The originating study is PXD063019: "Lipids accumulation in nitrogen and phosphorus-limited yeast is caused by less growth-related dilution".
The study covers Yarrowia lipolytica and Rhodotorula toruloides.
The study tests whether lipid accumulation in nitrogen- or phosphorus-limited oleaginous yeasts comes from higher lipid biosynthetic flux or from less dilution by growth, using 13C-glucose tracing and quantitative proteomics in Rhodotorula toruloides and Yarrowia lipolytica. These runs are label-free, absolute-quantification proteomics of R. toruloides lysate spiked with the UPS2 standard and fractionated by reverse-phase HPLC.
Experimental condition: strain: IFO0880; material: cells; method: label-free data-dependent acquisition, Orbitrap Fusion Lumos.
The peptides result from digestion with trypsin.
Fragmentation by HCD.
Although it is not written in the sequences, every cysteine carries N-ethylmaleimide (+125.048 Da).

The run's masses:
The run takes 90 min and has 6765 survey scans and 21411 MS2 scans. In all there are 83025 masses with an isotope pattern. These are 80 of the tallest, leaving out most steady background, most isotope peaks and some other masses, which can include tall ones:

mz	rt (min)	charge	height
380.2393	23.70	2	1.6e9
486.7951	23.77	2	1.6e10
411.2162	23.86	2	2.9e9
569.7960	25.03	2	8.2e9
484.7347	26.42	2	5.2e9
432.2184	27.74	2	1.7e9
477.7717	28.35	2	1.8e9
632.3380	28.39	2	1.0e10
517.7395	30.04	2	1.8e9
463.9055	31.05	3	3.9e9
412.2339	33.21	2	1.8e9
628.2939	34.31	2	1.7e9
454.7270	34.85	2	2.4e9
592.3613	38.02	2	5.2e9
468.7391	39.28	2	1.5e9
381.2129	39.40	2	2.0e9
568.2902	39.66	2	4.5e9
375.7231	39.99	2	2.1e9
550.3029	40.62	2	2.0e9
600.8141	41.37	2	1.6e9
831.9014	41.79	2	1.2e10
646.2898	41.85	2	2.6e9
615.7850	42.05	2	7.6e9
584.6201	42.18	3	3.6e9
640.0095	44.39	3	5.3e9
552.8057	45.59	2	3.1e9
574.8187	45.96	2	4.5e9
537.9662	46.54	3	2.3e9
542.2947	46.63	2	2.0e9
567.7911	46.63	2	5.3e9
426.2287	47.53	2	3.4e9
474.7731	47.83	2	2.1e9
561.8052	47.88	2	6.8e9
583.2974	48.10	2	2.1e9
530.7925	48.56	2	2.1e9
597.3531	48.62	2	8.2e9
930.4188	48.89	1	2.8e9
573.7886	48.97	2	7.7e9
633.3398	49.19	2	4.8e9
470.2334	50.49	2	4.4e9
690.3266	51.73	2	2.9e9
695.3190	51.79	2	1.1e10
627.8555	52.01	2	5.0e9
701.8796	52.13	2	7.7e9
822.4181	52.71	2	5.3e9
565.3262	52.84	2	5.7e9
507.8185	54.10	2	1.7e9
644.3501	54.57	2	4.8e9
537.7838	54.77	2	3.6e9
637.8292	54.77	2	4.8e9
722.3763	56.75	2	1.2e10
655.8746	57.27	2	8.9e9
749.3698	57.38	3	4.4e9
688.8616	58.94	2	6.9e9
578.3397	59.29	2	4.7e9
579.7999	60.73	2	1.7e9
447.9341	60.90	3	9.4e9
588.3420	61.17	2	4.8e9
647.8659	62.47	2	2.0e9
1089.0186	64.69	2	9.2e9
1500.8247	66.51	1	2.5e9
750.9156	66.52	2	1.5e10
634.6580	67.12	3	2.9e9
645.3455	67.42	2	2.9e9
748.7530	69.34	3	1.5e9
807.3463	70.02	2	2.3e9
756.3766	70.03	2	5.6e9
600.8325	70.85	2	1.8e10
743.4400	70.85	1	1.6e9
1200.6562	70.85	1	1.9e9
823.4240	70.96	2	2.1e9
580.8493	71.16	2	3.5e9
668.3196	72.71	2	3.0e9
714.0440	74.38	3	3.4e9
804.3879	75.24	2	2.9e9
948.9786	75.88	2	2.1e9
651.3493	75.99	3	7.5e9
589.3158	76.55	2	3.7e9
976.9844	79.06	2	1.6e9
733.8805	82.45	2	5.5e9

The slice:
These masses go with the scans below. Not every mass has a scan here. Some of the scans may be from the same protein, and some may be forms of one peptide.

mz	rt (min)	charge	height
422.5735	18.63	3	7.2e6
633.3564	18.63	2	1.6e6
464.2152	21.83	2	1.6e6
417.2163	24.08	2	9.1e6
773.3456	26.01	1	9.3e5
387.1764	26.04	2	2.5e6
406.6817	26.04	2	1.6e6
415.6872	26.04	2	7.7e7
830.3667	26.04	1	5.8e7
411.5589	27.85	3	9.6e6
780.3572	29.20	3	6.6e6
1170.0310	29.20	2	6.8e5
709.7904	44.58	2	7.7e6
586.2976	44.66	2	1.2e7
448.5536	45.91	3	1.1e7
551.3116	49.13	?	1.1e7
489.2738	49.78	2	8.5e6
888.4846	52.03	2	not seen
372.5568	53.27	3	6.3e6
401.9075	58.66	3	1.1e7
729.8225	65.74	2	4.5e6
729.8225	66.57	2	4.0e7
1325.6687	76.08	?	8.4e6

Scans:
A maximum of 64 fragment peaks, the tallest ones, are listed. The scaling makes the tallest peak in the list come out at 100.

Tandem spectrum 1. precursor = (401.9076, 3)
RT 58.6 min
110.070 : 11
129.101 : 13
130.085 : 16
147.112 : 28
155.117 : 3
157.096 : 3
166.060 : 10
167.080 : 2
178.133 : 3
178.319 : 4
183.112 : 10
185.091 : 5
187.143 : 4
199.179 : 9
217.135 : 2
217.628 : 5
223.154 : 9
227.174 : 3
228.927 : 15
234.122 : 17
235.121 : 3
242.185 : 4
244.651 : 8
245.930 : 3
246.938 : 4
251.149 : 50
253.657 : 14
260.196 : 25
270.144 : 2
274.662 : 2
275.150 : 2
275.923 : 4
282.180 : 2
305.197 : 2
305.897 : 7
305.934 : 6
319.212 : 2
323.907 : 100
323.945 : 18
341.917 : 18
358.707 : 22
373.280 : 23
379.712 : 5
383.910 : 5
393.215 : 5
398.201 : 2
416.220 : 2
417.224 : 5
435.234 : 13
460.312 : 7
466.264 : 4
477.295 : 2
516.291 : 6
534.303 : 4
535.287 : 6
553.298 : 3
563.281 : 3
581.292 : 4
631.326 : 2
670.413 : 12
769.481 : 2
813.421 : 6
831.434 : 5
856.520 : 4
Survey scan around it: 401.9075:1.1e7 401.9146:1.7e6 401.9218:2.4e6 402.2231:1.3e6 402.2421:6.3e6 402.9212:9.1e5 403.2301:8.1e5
Suggested sequence: LHPSVN(-17.03)LSILK, probability 75%
Source protein: Glutamate dehydrogenase (AAT19DRAFT_12248, A0A2T0AFQ8), if the peptide is right
Peak assignments: 147.112 -> y1, 260.196 -> y2, 373.280 -> y3, 187.143 -> y3^2, 460.312 -> y4, 670.413 -> y6, 769.481 -> y7, 856.520 -> y8, 251.149 -> b2, 435.234 -> b4, 534.303 -> b5, 631.326 -> b6, 831.434 -> b8, 416.220 -> b8^2, 129.101 -> y1-H2O, 130.085 -> y1-NH3, 242.185 -> y2-H2O, 417.224 -> b4-H2O, 516.291 -> b5-H2O, 813.421 -> b8-H2O, 223.154 -> a2, 581.292 -> int PSVN(-17.03)LS, 110.070 -> H immonium

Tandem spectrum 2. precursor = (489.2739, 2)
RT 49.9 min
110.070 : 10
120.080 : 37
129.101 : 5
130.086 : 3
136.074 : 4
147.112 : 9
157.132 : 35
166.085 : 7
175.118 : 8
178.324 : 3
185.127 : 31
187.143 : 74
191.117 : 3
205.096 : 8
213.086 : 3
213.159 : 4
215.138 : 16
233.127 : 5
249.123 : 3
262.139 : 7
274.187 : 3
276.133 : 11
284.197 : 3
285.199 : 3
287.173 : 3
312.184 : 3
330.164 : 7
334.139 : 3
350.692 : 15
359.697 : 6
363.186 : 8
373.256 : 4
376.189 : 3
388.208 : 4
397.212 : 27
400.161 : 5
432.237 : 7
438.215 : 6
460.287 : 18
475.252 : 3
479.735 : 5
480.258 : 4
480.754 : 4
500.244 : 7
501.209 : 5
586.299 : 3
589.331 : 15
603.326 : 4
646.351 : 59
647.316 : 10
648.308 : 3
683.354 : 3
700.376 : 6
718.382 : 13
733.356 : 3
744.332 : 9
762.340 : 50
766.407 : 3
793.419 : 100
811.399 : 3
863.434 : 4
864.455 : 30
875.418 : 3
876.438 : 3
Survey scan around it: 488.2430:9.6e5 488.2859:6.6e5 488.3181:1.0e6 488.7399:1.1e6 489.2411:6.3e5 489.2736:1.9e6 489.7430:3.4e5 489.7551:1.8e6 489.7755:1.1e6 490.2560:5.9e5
Suggested sequence: LAFGESVVR, probability 99%
Source protein: Uncharacterized protein (FGENESH: predicted gene_1.507, A0A0K3CBX6)
Peak assignments: 175.118 -> y1, 274.187 -> y2, 373.256 -> y3, 460.287 -> y4, 589.331 -> y5, 646.351 -> y6, 793.419 -> y7, 397.212 -> y7^2, 864.455 -> y8, 185.127 -> b2, 388.208 -> y7-H2O^2, 500.244 -> b5-H2O, 157.132 -> a2, 205.096 -> int FG, 276.133 -> int AFG, 334.139 -> int FGE, 120.080 -> F immonium

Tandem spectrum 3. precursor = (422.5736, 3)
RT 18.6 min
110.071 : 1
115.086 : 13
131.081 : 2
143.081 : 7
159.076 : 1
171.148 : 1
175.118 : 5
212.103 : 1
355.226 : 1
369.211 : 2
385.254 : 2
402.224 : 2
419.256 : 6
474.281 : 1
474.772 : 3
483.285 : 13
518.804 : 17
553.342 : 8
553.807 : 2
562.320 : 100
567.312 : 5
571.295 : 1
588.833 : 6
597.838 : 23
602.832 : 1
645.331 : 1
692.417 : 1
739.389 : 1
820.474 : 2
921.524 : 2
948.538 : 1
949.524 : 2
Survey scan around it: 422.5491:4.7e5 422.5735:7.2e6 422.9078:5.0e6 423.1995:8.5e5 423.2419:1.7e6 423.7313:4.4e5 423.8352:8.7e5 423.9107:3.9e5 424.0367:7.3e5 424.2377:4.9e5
Suggested sequence: AASAQQRPAPLR, probability 99%
Source protein: Uncharacterized protein (AAT19DRAFT_9445, A0A2T0A272)
Peak assignments: 175.118 -> y1, 385.254 -> y3, 553.342 -> y5, 355.226 -> y6^2, 419.256 -> y7^2, 483.285 -> y8^2, 518.804 -> y9^2, 562.320 -> y10^2, 597.838 -> y11^2, 143.081 -> b2, 692.417 -> y6-NH3, 820.474 -> y7-NH3, 948.538 -> y8-NH3, 474.772 -> y8-NH3^2, 553.807 -> y10-NH3^2, 588.833 -> y11-H2O^2, 212.103 -> b3-H2O, 115.086 -> a2, 131.081 -> int AS-CO, 159.076 -> int AS

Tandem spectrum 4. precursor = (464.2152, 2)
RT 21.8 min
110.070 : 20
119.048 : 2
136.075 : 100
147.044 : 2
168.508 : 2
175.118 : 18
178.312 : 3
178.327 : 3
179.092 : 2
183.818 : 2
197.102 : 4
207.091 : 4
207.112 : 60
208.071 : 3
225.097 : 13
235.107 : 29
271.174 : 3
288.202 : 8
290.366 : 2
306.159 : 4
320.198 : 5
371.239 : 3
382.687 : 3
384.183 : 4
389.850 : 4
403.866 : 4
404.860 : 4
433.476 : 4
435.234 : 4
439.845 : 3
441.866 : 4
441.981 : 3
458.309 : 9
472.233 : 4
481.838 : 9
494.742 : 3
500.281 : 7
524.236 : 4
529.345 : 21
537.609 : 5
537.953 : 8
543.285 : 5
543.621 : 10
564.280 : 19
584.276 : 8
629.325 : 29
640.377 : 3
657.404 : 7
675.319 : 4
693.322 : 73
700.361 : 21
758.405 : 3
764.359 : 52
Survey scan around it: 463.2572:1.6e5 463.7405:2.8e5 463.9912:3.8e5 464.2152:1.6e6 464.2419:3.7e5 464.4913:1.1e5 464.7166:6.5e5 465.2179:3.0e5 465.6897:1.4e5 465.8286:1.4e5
Suggested sequence: YAEEM(+15.99)IR, probability 99%
Source protein: Glutamate dehydrogenase (AAT19DRAFT_12248, A0A2T0AFQ8)
Peak assignments: 175.118 -> y1, 288.202 -> y2, 435.234 -> y3, 564.280 -> y4, 693.322 -> y5, 764.359 -> y6, 382.687 -> y6^2, 235.107 -> b2, 271.174 -> y2-NH3, 371.239 -> y3-CH4SO, 500.281 -> y4-CH4SO, 629.325 -> y5-CH4SO, 675.319 -> y5-H2O, 700.361 -> y6-CH4SO, 207.112 -> a2, 136.075 -> Y immonium

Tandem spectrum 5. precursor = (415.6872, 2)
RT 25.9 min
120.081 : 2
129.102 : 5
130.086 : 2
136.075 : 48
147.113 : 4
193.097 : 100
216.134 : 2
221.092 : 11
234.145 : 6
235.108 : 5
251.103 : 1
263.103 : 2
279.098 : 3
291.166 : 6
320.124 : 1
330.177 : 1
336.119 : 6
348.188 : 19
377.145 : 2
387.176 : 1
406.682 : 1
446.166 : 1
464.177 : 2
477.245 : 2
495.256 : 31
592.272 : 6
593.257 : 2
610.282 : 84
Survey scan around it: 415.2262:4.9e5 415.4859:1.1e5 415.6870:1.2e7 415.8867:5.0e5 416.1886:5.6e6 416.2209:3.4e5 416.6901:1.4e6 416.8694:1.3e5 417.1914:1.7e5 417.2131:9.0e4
Suggested sequence: GYDFGGSK, probability 99%
Source protein: Glutamate dehydrogenase (AAT19DRAFT_12248, A0A2T0AFQ8)
Peak assignments: 147.113 -> y1, 234.145 -> y2, 291.166 -> y3, 348.188 -> y4, 495.256 -> y5, 610.282 -> y6, 387.176 -> y7^2, 221.092 -> b2, 336.119 -> b3, 129.102 -> y1-H2O, 130.086 -> y1-NH3, 216.134 -> y2-H2O, 330.177 -> y4-H2O, 477.245 -> y5-H2O, 592.272 -> y6-H2O, 593.257 -> y6-NH3, 193.097 -> a2, 406.682 -> p-H2O^2, 235.108 -> int DF-CO, 251.103 -> int YD-CO, 263.103 -> int DF, 279.098 -> int YD, 320.124 -> int DFG, 377.145 -> int DFGG, 120.081 -> F immonium, 136.075 -> Y immonium

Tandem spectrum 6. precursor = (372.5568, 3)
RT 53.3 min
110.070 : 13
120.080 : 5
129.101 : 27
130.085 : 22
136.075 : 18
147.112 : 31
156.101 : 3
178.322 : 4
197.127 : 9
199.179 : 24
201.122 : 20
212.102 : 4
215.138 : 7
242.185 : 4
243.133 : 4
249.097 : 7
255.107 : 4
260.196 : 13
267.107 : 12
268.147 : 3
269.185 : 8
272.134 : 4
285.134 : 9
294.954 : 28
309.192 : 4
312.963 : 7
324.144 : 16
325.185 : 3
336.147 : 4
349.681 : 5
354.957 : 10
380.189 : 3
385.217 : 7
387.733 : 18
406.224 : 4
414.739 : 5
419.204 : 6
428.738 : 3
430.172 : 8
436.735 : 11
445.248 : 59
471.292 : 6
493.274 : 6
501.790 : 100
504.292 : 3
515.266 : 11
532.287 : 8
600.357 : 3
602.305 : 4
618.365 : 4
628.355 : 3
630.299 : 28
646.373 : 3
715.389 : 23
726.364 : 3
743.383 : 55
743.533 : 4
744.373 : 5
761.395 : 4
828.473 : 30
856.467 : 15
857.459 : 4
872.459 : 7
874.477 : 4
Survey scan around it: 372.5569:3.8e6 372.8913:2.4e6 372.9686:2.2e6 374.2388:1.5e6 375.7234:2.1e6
Suggested sequence: LLDRFPNLK, probability 99%
Source protein: Uncharacterized protein (FGENESH: predicted gene_8.125, A0A0K3CFC6)
Peak assignments: 147.112 -> y1, 260.196 -> y2, 471.292 -> y4, 618.365 -> y5, 387.733 -> y6^2, 445.248 -> y7^2, 501.790 -> y8^2, 856.467 -> b7, 428.738 -> b7^2, 129.101 -> y1-H2O, 130.085 -> y1-NH3, 242.185 -> y2-H2O, 872.459 -> y7-NH3, 436.735 -> y7-NH3^2, 493.274 -> y8-NH3^2, 199.179 -> a2, 828.473 -> a7, 212.102 -> int PN, 272.134 -> int DR, 325.185 -> int PNL, 385.217 -> int LDR, 419.204 -> int DRF, 532.287 -> int LDRF, 120.080 -> F immonium

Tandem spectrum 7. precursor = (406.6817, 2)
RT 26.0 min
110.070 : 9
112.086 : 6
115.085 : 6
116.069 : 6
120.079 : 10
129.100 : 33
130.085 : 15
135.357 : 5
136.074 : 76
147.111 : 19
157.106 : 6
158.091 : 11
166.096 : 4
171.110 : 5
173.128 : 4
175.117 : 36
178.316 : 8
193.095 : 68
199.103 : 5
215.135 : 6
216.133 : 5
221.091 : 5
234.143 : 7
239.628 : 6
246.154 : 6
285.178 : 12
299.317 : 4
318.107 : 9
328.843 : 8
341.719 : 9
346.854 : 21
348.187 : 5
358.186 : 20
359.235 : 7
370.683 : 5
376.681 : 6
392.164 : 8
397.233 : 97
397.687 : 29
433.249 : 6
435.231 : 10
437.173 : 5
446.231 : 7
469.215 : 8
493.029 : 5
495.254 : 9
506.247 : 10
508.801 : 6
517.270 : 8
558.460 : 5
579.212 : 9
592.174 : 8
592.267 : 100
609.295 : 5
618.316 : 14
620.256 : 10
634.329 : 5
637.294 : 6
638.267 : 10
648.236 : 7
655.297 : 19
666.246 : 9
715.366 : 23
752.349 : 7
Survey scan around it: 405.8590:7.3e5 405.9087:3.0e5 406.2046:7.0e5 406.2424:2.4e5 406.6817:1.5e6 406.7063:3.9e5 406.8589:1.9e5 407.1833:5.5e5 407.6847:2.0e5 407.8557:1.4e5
Relative to scan 5, the neutral mass is about 18.01 Da lighter. Shared peaks include that scan's b2, y1, y2, y4 and y5. Shifted by that mass: that scan's b3 to 318.107, y6 to 592.267.
Suggested sequence: GYD(-18.01)FGGSK, probability 90%
Source protein: Glutamate dehydrogenase (AAT19DRAFT_12248, A0A2T0AFQ8)
Peak assignments: 147.111 -> y1, 234.143 -> y2, 348.187 -> y4, 495.254 -> y5, 592.267 -> y6, 221.091 -> b2, 318.107 -> b3, 579.212 -> b6, 666.246 -> b7, 129.100 -> y1-H2O, 130.085 -> y1-NH3, 216.133 -> y2-H2O, 648.236 -> b7-H2O, 193.095 -> a2, 120.079 -> F immonium, 136.074 -> Y immonium

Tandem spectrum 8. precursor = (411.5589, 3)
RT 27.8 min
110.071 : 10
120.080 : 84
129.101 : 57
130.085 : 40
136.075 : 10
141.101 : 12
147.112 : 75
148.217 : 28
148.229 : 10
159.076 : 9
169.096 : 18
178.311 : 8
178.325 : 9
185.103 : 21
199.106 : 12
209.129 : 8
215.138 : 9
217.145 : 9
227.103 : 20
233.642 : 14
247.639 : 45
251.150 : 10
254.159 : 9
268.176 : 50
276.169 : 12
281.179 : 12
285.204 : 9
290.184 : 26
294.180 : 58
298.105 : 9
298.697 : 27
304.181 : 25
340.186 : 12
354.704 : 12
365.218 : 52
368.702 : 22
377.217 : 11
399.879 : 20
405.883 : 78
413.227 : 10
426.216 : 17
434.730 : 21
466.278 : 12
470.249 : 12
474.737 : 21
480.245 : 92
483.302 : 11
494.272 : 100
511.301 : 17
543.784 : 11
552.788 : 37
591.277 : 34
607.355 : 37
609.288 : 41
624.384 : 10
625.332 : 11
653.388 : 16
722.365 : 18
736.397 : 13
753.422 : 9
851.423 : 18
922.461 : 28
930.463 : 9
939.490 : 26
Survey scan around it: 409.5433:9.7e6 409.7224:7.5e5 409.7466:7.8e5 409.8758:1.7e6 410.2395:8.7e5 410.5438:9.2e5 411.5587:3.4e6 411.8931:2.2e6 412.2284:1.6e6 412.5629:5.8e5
Suggested sequence: KRPELEN(+0.98)AFK, probability 99%
Source protein: Glutamate dehydrogenase (AAT19DRAFT_12248, A0A2T0AFQ8)
Peak assignments: 147.112 -> y1, 294.180 -> y2, 365.218 -> y3, 480.245 -> y4, 609.288 -> y5, 722.365 -> y6, 851.423 -> y7, 426.216 -> y7^2, 474.737 -> y8^2, 552.788 -> y9^2, 285.204 -> b2, 511.301 -> b4, 624.384 -> b5, 753.422 -> b6, 377.217 -> b6^2, 434.730 -> b7^2, 939.490 -> b8, 470.249 -> b8^2, 543.784 -> b9^2, 129.101 -> y1-H2O, 130.085 -> y1-NH3, 276.169 -> y2-H2O, 591.277 -> y5-H2O, 930.463 -> y8-H2O, 268.176 -> b2-NH3, 494.272 -> b4-NH3, 247.639 -> b4-NH3^2, 607.355 -> b5-NH3, 304.181 -> b5-NH3^2, 736.397 -> b6-NH3, 368.702 -> b6-NH3^2, 922.461 -> b8-NH3, 483.302 -> a4, 405.883 -> p-NH3^3, 199.106 -> int PE-CO, 227.103 -> int PE, 254.159 -> int RP, 340.186 -> int PEL, 120.080 -> F immonium

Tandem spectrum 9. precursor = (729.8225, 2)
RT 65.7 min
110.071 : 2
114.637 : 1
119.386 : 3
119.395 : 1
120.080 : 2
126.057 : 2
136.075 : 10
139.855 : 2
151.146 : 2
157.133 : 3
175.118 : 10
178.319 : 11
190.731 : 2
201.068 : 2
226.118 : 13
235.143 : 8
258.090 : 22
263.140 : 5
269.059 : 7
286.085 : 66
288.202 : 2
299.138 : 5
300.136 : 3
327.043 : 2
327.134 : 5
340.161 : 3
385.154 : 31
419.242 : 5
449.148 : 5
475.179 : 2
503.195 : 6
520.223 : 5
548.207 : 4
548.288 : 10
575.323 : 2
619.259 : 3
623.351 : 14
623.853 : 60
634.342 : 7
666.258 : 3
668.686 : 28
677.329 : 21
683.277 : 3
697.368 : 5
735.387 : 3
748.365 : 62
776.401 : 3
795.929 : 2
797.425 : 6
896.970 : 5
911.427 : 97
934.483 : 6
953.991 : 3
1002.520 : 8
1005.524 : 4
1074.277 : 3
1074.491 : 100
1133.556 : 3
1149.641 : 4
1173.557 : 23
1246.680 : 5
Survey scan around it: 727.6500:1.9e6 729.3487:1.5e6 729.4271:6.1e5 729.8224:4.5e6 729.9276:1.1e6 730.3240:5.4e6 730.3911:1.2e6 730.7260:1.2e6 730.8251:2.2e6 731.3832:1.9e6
Suggested sequence: GCVYYAEEMIR, probability 99%
Source protein: Glutamate dehydrogenase (AAT19DRAFT_12248, A0A2T0AFQ8)
Peak assignments: 175.118 -> y1, 288.202 -> y2, 419.242 -> y3, 548.288 -> y4, 677.329 -> y5, 748.365 -> y6, 911.427 -> y7, 1074.491 -> y8, 1173.557 -> y9, 286.085 -> b2, 385.154 -> b3, 258.090 -> a2, 235.143 -> int VY-CO, 263.140 -> int VY, 299.138 -> int YY-CO, 327.134 -> int YY, 136.075 -> Y immonium

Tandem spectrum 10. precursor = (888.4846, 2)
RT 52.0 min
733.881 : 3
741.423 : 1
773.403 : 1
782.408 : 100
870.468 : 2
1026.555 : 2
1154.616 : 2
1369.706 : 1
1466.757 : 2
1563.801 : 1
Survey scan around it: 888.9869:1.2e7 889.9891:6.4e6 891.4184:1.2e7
Suggested sequence: LVPPSQGAGVEATSPIPR, probability 90%
Source protein: Uncharacterized protein (AAT19DRAFT_9445, A0A2T0A272)
Peak assignments: 741.423 -> y7, 870.468 -> y8, 1026.555 -> y10, 1154.616 -> y12, 1369.706 -> y14, 1466.757 -> y15, 733.881 -> y15^2, 1563.801 -> y16, 782.408 -> y16^2, 773.403 -> y16-H2O^2

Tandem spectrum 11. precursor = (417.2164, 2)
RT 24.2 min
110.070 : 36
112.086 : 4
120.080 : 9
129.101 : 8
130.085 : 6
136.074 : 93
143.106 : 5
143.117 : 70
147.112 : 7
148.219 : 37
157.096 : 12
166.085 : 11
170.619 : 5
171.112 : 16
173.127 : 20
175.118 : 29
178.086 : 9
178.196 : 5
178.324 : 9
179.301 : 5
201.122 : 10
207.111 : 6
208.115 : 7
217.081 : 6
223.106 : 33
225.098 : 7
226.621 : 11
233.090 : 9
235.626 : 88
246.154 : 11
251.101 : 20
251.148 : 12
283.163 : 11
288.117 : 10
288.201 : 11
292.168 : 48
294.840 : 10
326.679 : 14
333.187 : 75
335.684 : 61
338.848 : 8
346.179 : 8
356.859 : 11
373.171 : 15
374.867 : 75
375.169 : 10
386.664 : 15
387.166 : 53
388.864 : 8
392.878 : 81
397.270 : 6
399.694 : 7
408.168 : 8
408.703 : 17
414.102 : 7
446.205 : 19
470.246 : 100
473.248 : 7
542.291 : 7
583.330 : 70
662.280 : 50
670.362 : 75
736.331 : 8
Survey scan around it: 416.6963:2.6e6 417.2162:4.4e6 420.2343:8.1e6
Suggested sequence: no confident match

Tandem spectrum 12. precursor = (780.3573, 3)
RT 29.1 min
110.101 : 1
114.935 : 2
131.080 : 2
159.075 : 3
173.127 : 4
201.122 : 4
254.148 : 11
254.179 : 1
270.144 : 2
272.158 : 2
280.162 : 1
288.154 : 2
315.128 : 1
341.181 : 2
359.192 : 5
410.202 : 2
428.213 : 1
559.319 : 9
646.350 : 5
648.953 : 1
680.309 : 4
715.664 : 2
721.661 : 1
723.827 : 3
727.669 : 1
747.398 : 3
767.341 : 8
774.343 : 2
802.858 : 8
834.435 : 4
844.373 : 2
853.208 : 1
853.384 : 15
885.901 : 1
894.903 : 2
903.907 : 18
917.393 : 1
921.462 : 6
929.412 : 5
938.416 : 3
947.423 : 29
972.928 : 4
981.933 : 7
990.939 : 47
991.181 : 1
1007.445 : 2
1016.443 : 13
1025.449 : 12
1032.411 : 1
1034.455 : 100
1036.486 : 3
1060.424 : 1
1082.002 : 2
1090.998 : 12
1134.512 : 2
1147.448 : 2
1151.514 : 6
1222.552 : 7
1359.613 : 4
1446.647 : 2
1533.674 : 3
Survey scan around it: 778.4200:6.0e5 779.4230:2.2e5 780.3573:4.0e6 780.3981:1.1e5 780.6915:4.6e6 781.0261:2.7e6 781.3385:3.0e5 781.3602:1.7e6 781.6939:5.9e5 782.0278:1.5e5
Suggested sequence: ASISSSTTASSHADDSSTSPSLSR, probability 99%
Source protein: Uncharacterized protein (AAT19DRAFT_9445, A0A2T0A272)
Peak assignments: 559.319 -> y5, 280.162 -> y5^2, 646.350 -> y6, 747.398 -> y7, 834.435 -> y8, 921.462 -> y9, 1036.486 -> y10, 1151.514 -> y11, 1222.552 -> y12, 1359.613 -> y13, 680.309 -> y13^2, 1446.647 -> y14, 723.827 -> y14^2, 1533.674 -> y15, 767.341 -> y15^2, 802.858 -> y16^2, 853.384 -> y17^2, 903.907 -> y18^2, 947.423 -> y19^2, 990.939 -> y20^2, 1034.455 -> y21^2, 1090.998 -> y22^2, 727.669 -> y22^3, 1134.512 -> y23^2, 159.075 -> b2, 272.158 -> b3, 359.192 -> b4, 844.373 -> y17-H2O^2, 894.903 -> y18-H2O^2, 938.416 -> y19-H2O^2, 981.933 -> y20-H2O^2, 1025.449 -> y21-H2O^2, 254.148 -> b3-H2O, 341.181 -> b4-H2O, 428.213 -> b5-H2O, 131.080 -> a2, 173.127 -> int SI-CO, 201.122 -> int SI, 270.144 -> int SIS-H2O, 288.154 -> int SIS

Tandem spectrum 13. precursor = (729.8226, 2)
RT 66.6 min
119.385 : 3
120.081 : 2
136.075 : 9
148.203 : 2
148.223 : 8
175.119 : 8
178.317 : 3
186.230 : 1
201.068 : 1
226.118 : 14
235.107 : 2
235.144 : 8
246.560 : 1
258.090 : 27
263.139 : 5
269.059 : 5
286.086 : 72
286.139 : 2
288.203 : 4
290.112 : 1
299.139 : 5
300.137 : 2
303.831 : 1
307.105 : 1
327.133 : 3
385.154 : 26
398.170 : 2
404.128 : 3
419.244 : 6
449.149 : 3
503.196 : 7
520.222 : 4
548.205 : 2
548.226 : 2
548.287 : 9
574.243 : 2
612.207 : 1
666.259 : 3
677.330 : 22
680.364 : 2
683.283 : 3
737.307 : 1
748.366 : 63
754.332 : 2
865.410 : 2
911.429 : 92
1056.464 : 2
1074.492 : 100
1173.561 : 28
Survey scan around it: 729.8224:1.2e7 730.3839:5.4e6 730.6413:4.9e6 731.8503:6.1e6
Same precursor as scan 9. Shared peaks include scan 9's y2, y3, y4, y5, y6, y7, y8 and y9.
Suggested sequence: GCVYYAEEMIR, probability 99%
Source protein: Glutamate dehydrogenase (AAT19DRAFT_12248, A0A2T0AFQ8)
Peak assignments: 175.119 -> y1, 288.203 -> y2, 419.244 -> y3, 548.287 -> y4, 677.330 -> y5, 748.366 -> y6, 911.429 -> y7, 1074.492 -> y8, 1173.561 -> y9, 286.086 -> b2, 385.154 -> b3, 258.090 -> a2, 235.107 -> int YA, 235.144 -> int VY-CO, 263.139 -> int VY, 299.139 -> int YY-CO, 327.133 -> int YY, 398.170 -> int YYA, 136.075 -> Y immonium

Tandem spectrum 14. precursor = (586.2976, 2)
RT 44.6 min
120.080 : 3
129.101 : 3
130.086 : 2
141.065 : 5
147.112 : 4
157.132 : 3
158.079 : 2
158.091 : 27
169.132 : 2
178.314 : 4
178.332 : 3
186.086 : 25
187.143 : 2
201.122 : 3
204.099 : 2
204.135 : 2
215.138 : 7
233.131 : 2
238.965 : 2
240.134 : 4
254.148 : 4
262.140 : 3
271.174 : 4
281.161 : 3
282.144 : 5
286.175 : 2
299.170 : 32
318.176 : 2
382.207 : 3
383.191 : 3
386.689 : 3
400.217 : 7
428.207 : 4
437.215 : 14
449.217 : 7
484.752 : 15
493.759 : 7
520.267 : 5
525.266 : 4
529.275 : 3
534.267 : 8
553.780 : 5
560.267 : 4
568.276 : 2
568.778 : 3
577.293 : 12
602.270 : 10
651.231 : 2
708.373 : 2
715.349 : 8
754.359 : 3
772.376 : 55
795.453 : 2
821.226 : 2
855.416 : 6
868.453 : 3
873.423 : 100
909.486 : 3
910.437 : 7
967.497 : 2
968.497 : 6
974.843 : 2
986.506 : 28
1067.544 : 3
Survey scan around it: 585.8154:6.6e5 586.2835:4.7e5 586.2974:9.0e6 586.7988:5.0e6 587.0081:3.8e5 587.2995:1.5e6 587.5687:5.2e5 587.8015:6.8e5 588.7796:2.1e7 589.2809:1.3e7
Suggested sequence: NALTGLHM(+15.99)GGGK, probability 98%
Source protein: Glutamate dehydrogenase (AAT19DRAFT_12248, A0A2T0AFQ8)
Peak assignments: 147.112 -> y1, 204.135 -> y2, 318.176 -> y4, 602.270 -> y6, 715.349 -> y7, 772.376 -> y8, 386.689 -> y8^2, 873.423 -> y9, 437.215 -> y9^2, 986.506 -> y10, 493.759 -> y10^2, 529.275 -> y11^2, 186.086 -> b2, 299.170 -> b3, 400.217 -> b4, 129.101 -> y1-H2O, 130.086 -> y1-NH3, 708.373 -> y8-CH4SO, 855.416 -> y9-H2O, 428.207 -> y9-H2O^2, 968.497 -> y10-H2O, 484.752 -> y10-H2O^2, 520.267 -> y11-H2O^2, 281.161 -> b3-H2O, 282.144 -> b3-NH3, 382.207 -> b4-H2O, 383.191 -> b4-NH3, 158.091 -> a2, 271.174 -> a3, 577.293 -> p-H2O^2, 187.143 -> int LT-CO, 215.138 -> int LT, 286.175 -> int ALT

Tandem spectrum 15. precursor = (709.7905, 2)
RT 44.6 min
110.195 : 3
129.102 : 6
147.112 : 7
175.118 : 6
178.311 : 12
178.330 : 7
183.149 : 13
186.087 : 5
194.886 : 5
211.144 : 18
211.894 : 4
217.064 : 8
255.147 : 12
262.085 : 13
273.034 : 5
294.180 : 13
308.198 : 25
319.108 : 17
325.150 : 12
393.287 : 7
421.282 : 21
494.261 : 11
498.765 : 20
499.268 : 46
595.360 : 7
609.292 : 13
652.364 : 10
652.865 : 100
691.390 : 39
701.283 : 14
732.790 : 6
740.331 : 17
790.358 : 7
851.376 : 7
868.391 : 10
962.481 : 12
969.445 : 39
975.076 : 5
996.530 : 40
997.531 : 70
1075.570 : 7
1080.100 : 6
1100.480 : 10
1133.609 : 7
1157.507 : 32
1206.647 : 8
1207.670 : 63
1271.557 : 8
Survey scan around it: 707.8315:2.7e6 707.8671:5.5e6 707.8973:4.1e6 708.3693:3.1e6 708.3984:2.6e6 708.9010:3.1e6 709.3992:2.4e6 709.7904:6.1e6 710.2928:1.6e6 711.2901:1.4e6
Suggested sequence: M(+15.99)NGMTQMDAEFK, probability 99%
Source protein: FGENESH: predicted gene_10.144 protein (FGENESH: predicted gene_10.144, A0A0K3CQI0)
Peak assignments: 147.112 -> y1, 294.180 -> y2, 494.261 -> y4, 609.292 -> y5, 740.331 -> y6, 868.391 -> y7, 969.445 -> y8, 1100.480 -> y9, 1157.507 -> y10, 1271.557 -> y11, 262.085 -> b2, 319.108 -> b3, 129.102 -> y1-H2O, 851.376 -> y7-NH3, 701.283 -> p-NH3^2

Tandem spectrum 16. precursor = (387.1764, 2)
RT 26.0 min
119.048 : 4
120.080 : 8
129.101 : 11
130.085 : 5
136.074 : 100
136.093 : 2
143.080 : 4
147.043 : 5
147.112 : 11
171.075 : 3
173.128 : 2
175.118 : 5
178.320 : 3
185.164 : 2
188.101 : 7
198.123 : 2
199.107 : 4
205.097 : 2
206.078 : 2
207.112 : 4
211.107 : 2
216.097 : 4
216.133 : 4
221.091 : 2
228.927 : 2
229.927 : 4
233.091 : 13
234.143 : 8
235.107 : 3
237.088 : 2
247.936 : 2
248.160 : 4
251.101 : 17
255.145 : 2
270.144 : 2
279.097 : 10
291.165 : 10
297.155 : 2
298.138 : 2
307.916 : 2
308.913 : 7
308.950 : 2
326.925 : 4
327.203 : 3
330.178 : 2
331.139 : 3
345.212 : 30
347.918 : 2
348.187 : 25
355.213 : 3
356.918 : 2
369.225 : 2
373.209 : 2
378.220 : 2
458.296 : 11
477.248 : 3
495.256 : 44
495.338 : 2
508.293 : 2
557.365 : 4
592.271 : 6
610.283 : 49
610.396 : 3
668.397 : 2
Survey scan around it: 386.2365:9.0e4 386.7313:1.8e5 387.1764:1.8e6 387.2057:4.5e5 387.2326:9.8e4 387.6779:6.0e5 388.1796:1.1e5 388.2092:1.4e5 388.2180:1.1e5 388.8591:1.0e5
Compared with scan 5, the neutral mass is about 57.02 Da lighter. The two peak together, so the shorter may have broken off the longer in the ion source. Recurring here: scan 5's y1, y2, y3, y4, y5 and y6. Shifted by that mass: scan 5's b3 to 279.097 (b2 here).
Suggested sequence: YDFGGSK, probability 99%
Source protein: Glutamate dehydrogenase (AAT19DRAFT_12248, A0A2T0AFQ8)
Peak assignments: 147.112 -> y1, 234.143 -> y2, 291.165 -> y3, 348.187 -> y4, 495.256 -> y5, 610.283 -> y6, 279.097 -> b2, 129.101 -> y1-H2O, 130.085 -> y1-NH3, 216.133 -> y2-H2O, 330.178 -> y4-H2O, 477.248 -> y5-H2O, 592.271 -> y6-H2O, 251.101 -> a2, 205.097 -> int FG, 120.080 -> F immonium, 136.074 -> Y immonium

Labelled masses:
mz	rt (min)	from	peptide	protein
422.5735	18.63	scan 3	AASAQQRPAPLR	Uncharacterized protein (A0A2T0A272)
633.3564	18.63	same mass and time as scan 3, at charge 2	AASAQQRPAPLR	Uncharacterized protein (A0A2T0A272)
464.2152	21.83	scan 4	YAEEM(+15.99)IR	Glutamate dehydrogenase (A0A2T0AFQ8)
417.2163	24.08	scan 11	not assigned	-
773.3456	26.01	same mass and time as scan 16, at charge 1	YDFGGSK	Glutamate dehydrogenase (A0A2T0AFQ8)
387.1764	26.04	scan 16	YDFGGSK	Glutamate dehydrogenase (A0A2T0AFQ8)
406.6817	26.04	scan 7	GYD(-18.01)FGGSK	Glutamate dehydrogenase (A0A2T0AFQ8)
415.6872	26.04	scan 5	GYDFGGSK	Glutamate dehydrogenase (A0A2T0AFQ8)
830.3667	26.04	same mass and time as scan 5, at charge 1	GYDFGGSK	Glutamate dehydrogenase (A0A2T0AFQ8)
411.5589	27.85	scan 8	KRPELEN(+0.98)AFK	Glutamate dehydrogenase (A0A2T0AFQ8)
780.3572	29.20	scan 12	ASISSSTTASSHADDSSTSPSLSR	Uncharacterized protein (A0A2T0A272)
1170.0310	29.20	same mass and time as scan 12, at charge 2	ASISSSTTASSHADDSSTSPSLSR	Uncharacterized protein (A0A2T0A272)
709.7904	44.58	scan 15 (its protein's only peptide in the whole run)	M(+15.99)NGMTQMDAEFK	FGENESH: predicted gene_10.144 protein (A0A0K3CQI0) (rests on one peptide)
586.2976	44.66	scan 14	NALTGLHM(+15.99)GGGK	Glutamate dehydrogenase (A0A2T0AFQ8)
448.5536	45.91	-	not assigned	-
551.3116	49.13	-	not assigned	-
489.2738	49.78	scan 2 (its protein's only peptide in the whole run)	LAFGESVVR	Uncharacterized protein (A0A0K3CBX6) (rests on one peptide)
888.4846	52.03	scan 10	LVPPSQGAGVEATSPIPR	Uncharacterized protein (A0A2T0A272)
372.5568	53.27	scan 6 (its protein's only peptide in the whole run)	LLDRFPNLK	Uncharacterized protein (A0A0K3CFC6) (rests on one peptide)
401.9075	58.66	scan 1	LHPSVN(-17.03)LSILK (uncertain)	Glutamate dehydrogenase (A0A2T0AFQ8), if the peptide is right
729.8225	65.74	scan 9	GCVYYAEEMIR	Glutamate dehydrogenase (A0A2T0AFQ8)
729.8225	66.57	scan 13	GCVYYAEEMIR	Glutamate dehydrogenase (A0A2T0AFQ8)
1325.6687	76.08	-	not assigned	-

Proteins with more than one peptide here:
- Scans 3, 10 and 12: 3 peptides of Uncharacterized protein (AAT19DRAFT_9445, A0A2T0A272). These scans cover residues 174-191, 218-241 and 598-609 of its 744 residues.
- Scans 4, 5, 7, 8, 9, 13, 14 and 16: 6 peptides of Glutamate dehydrogenase (AAT19DRAFT_12248, A0A2T0AFQ8). These scans cover residues 31-40, 98-109, 179-186 and 195-205 of its 444 residues. Scan 1 may belong here too.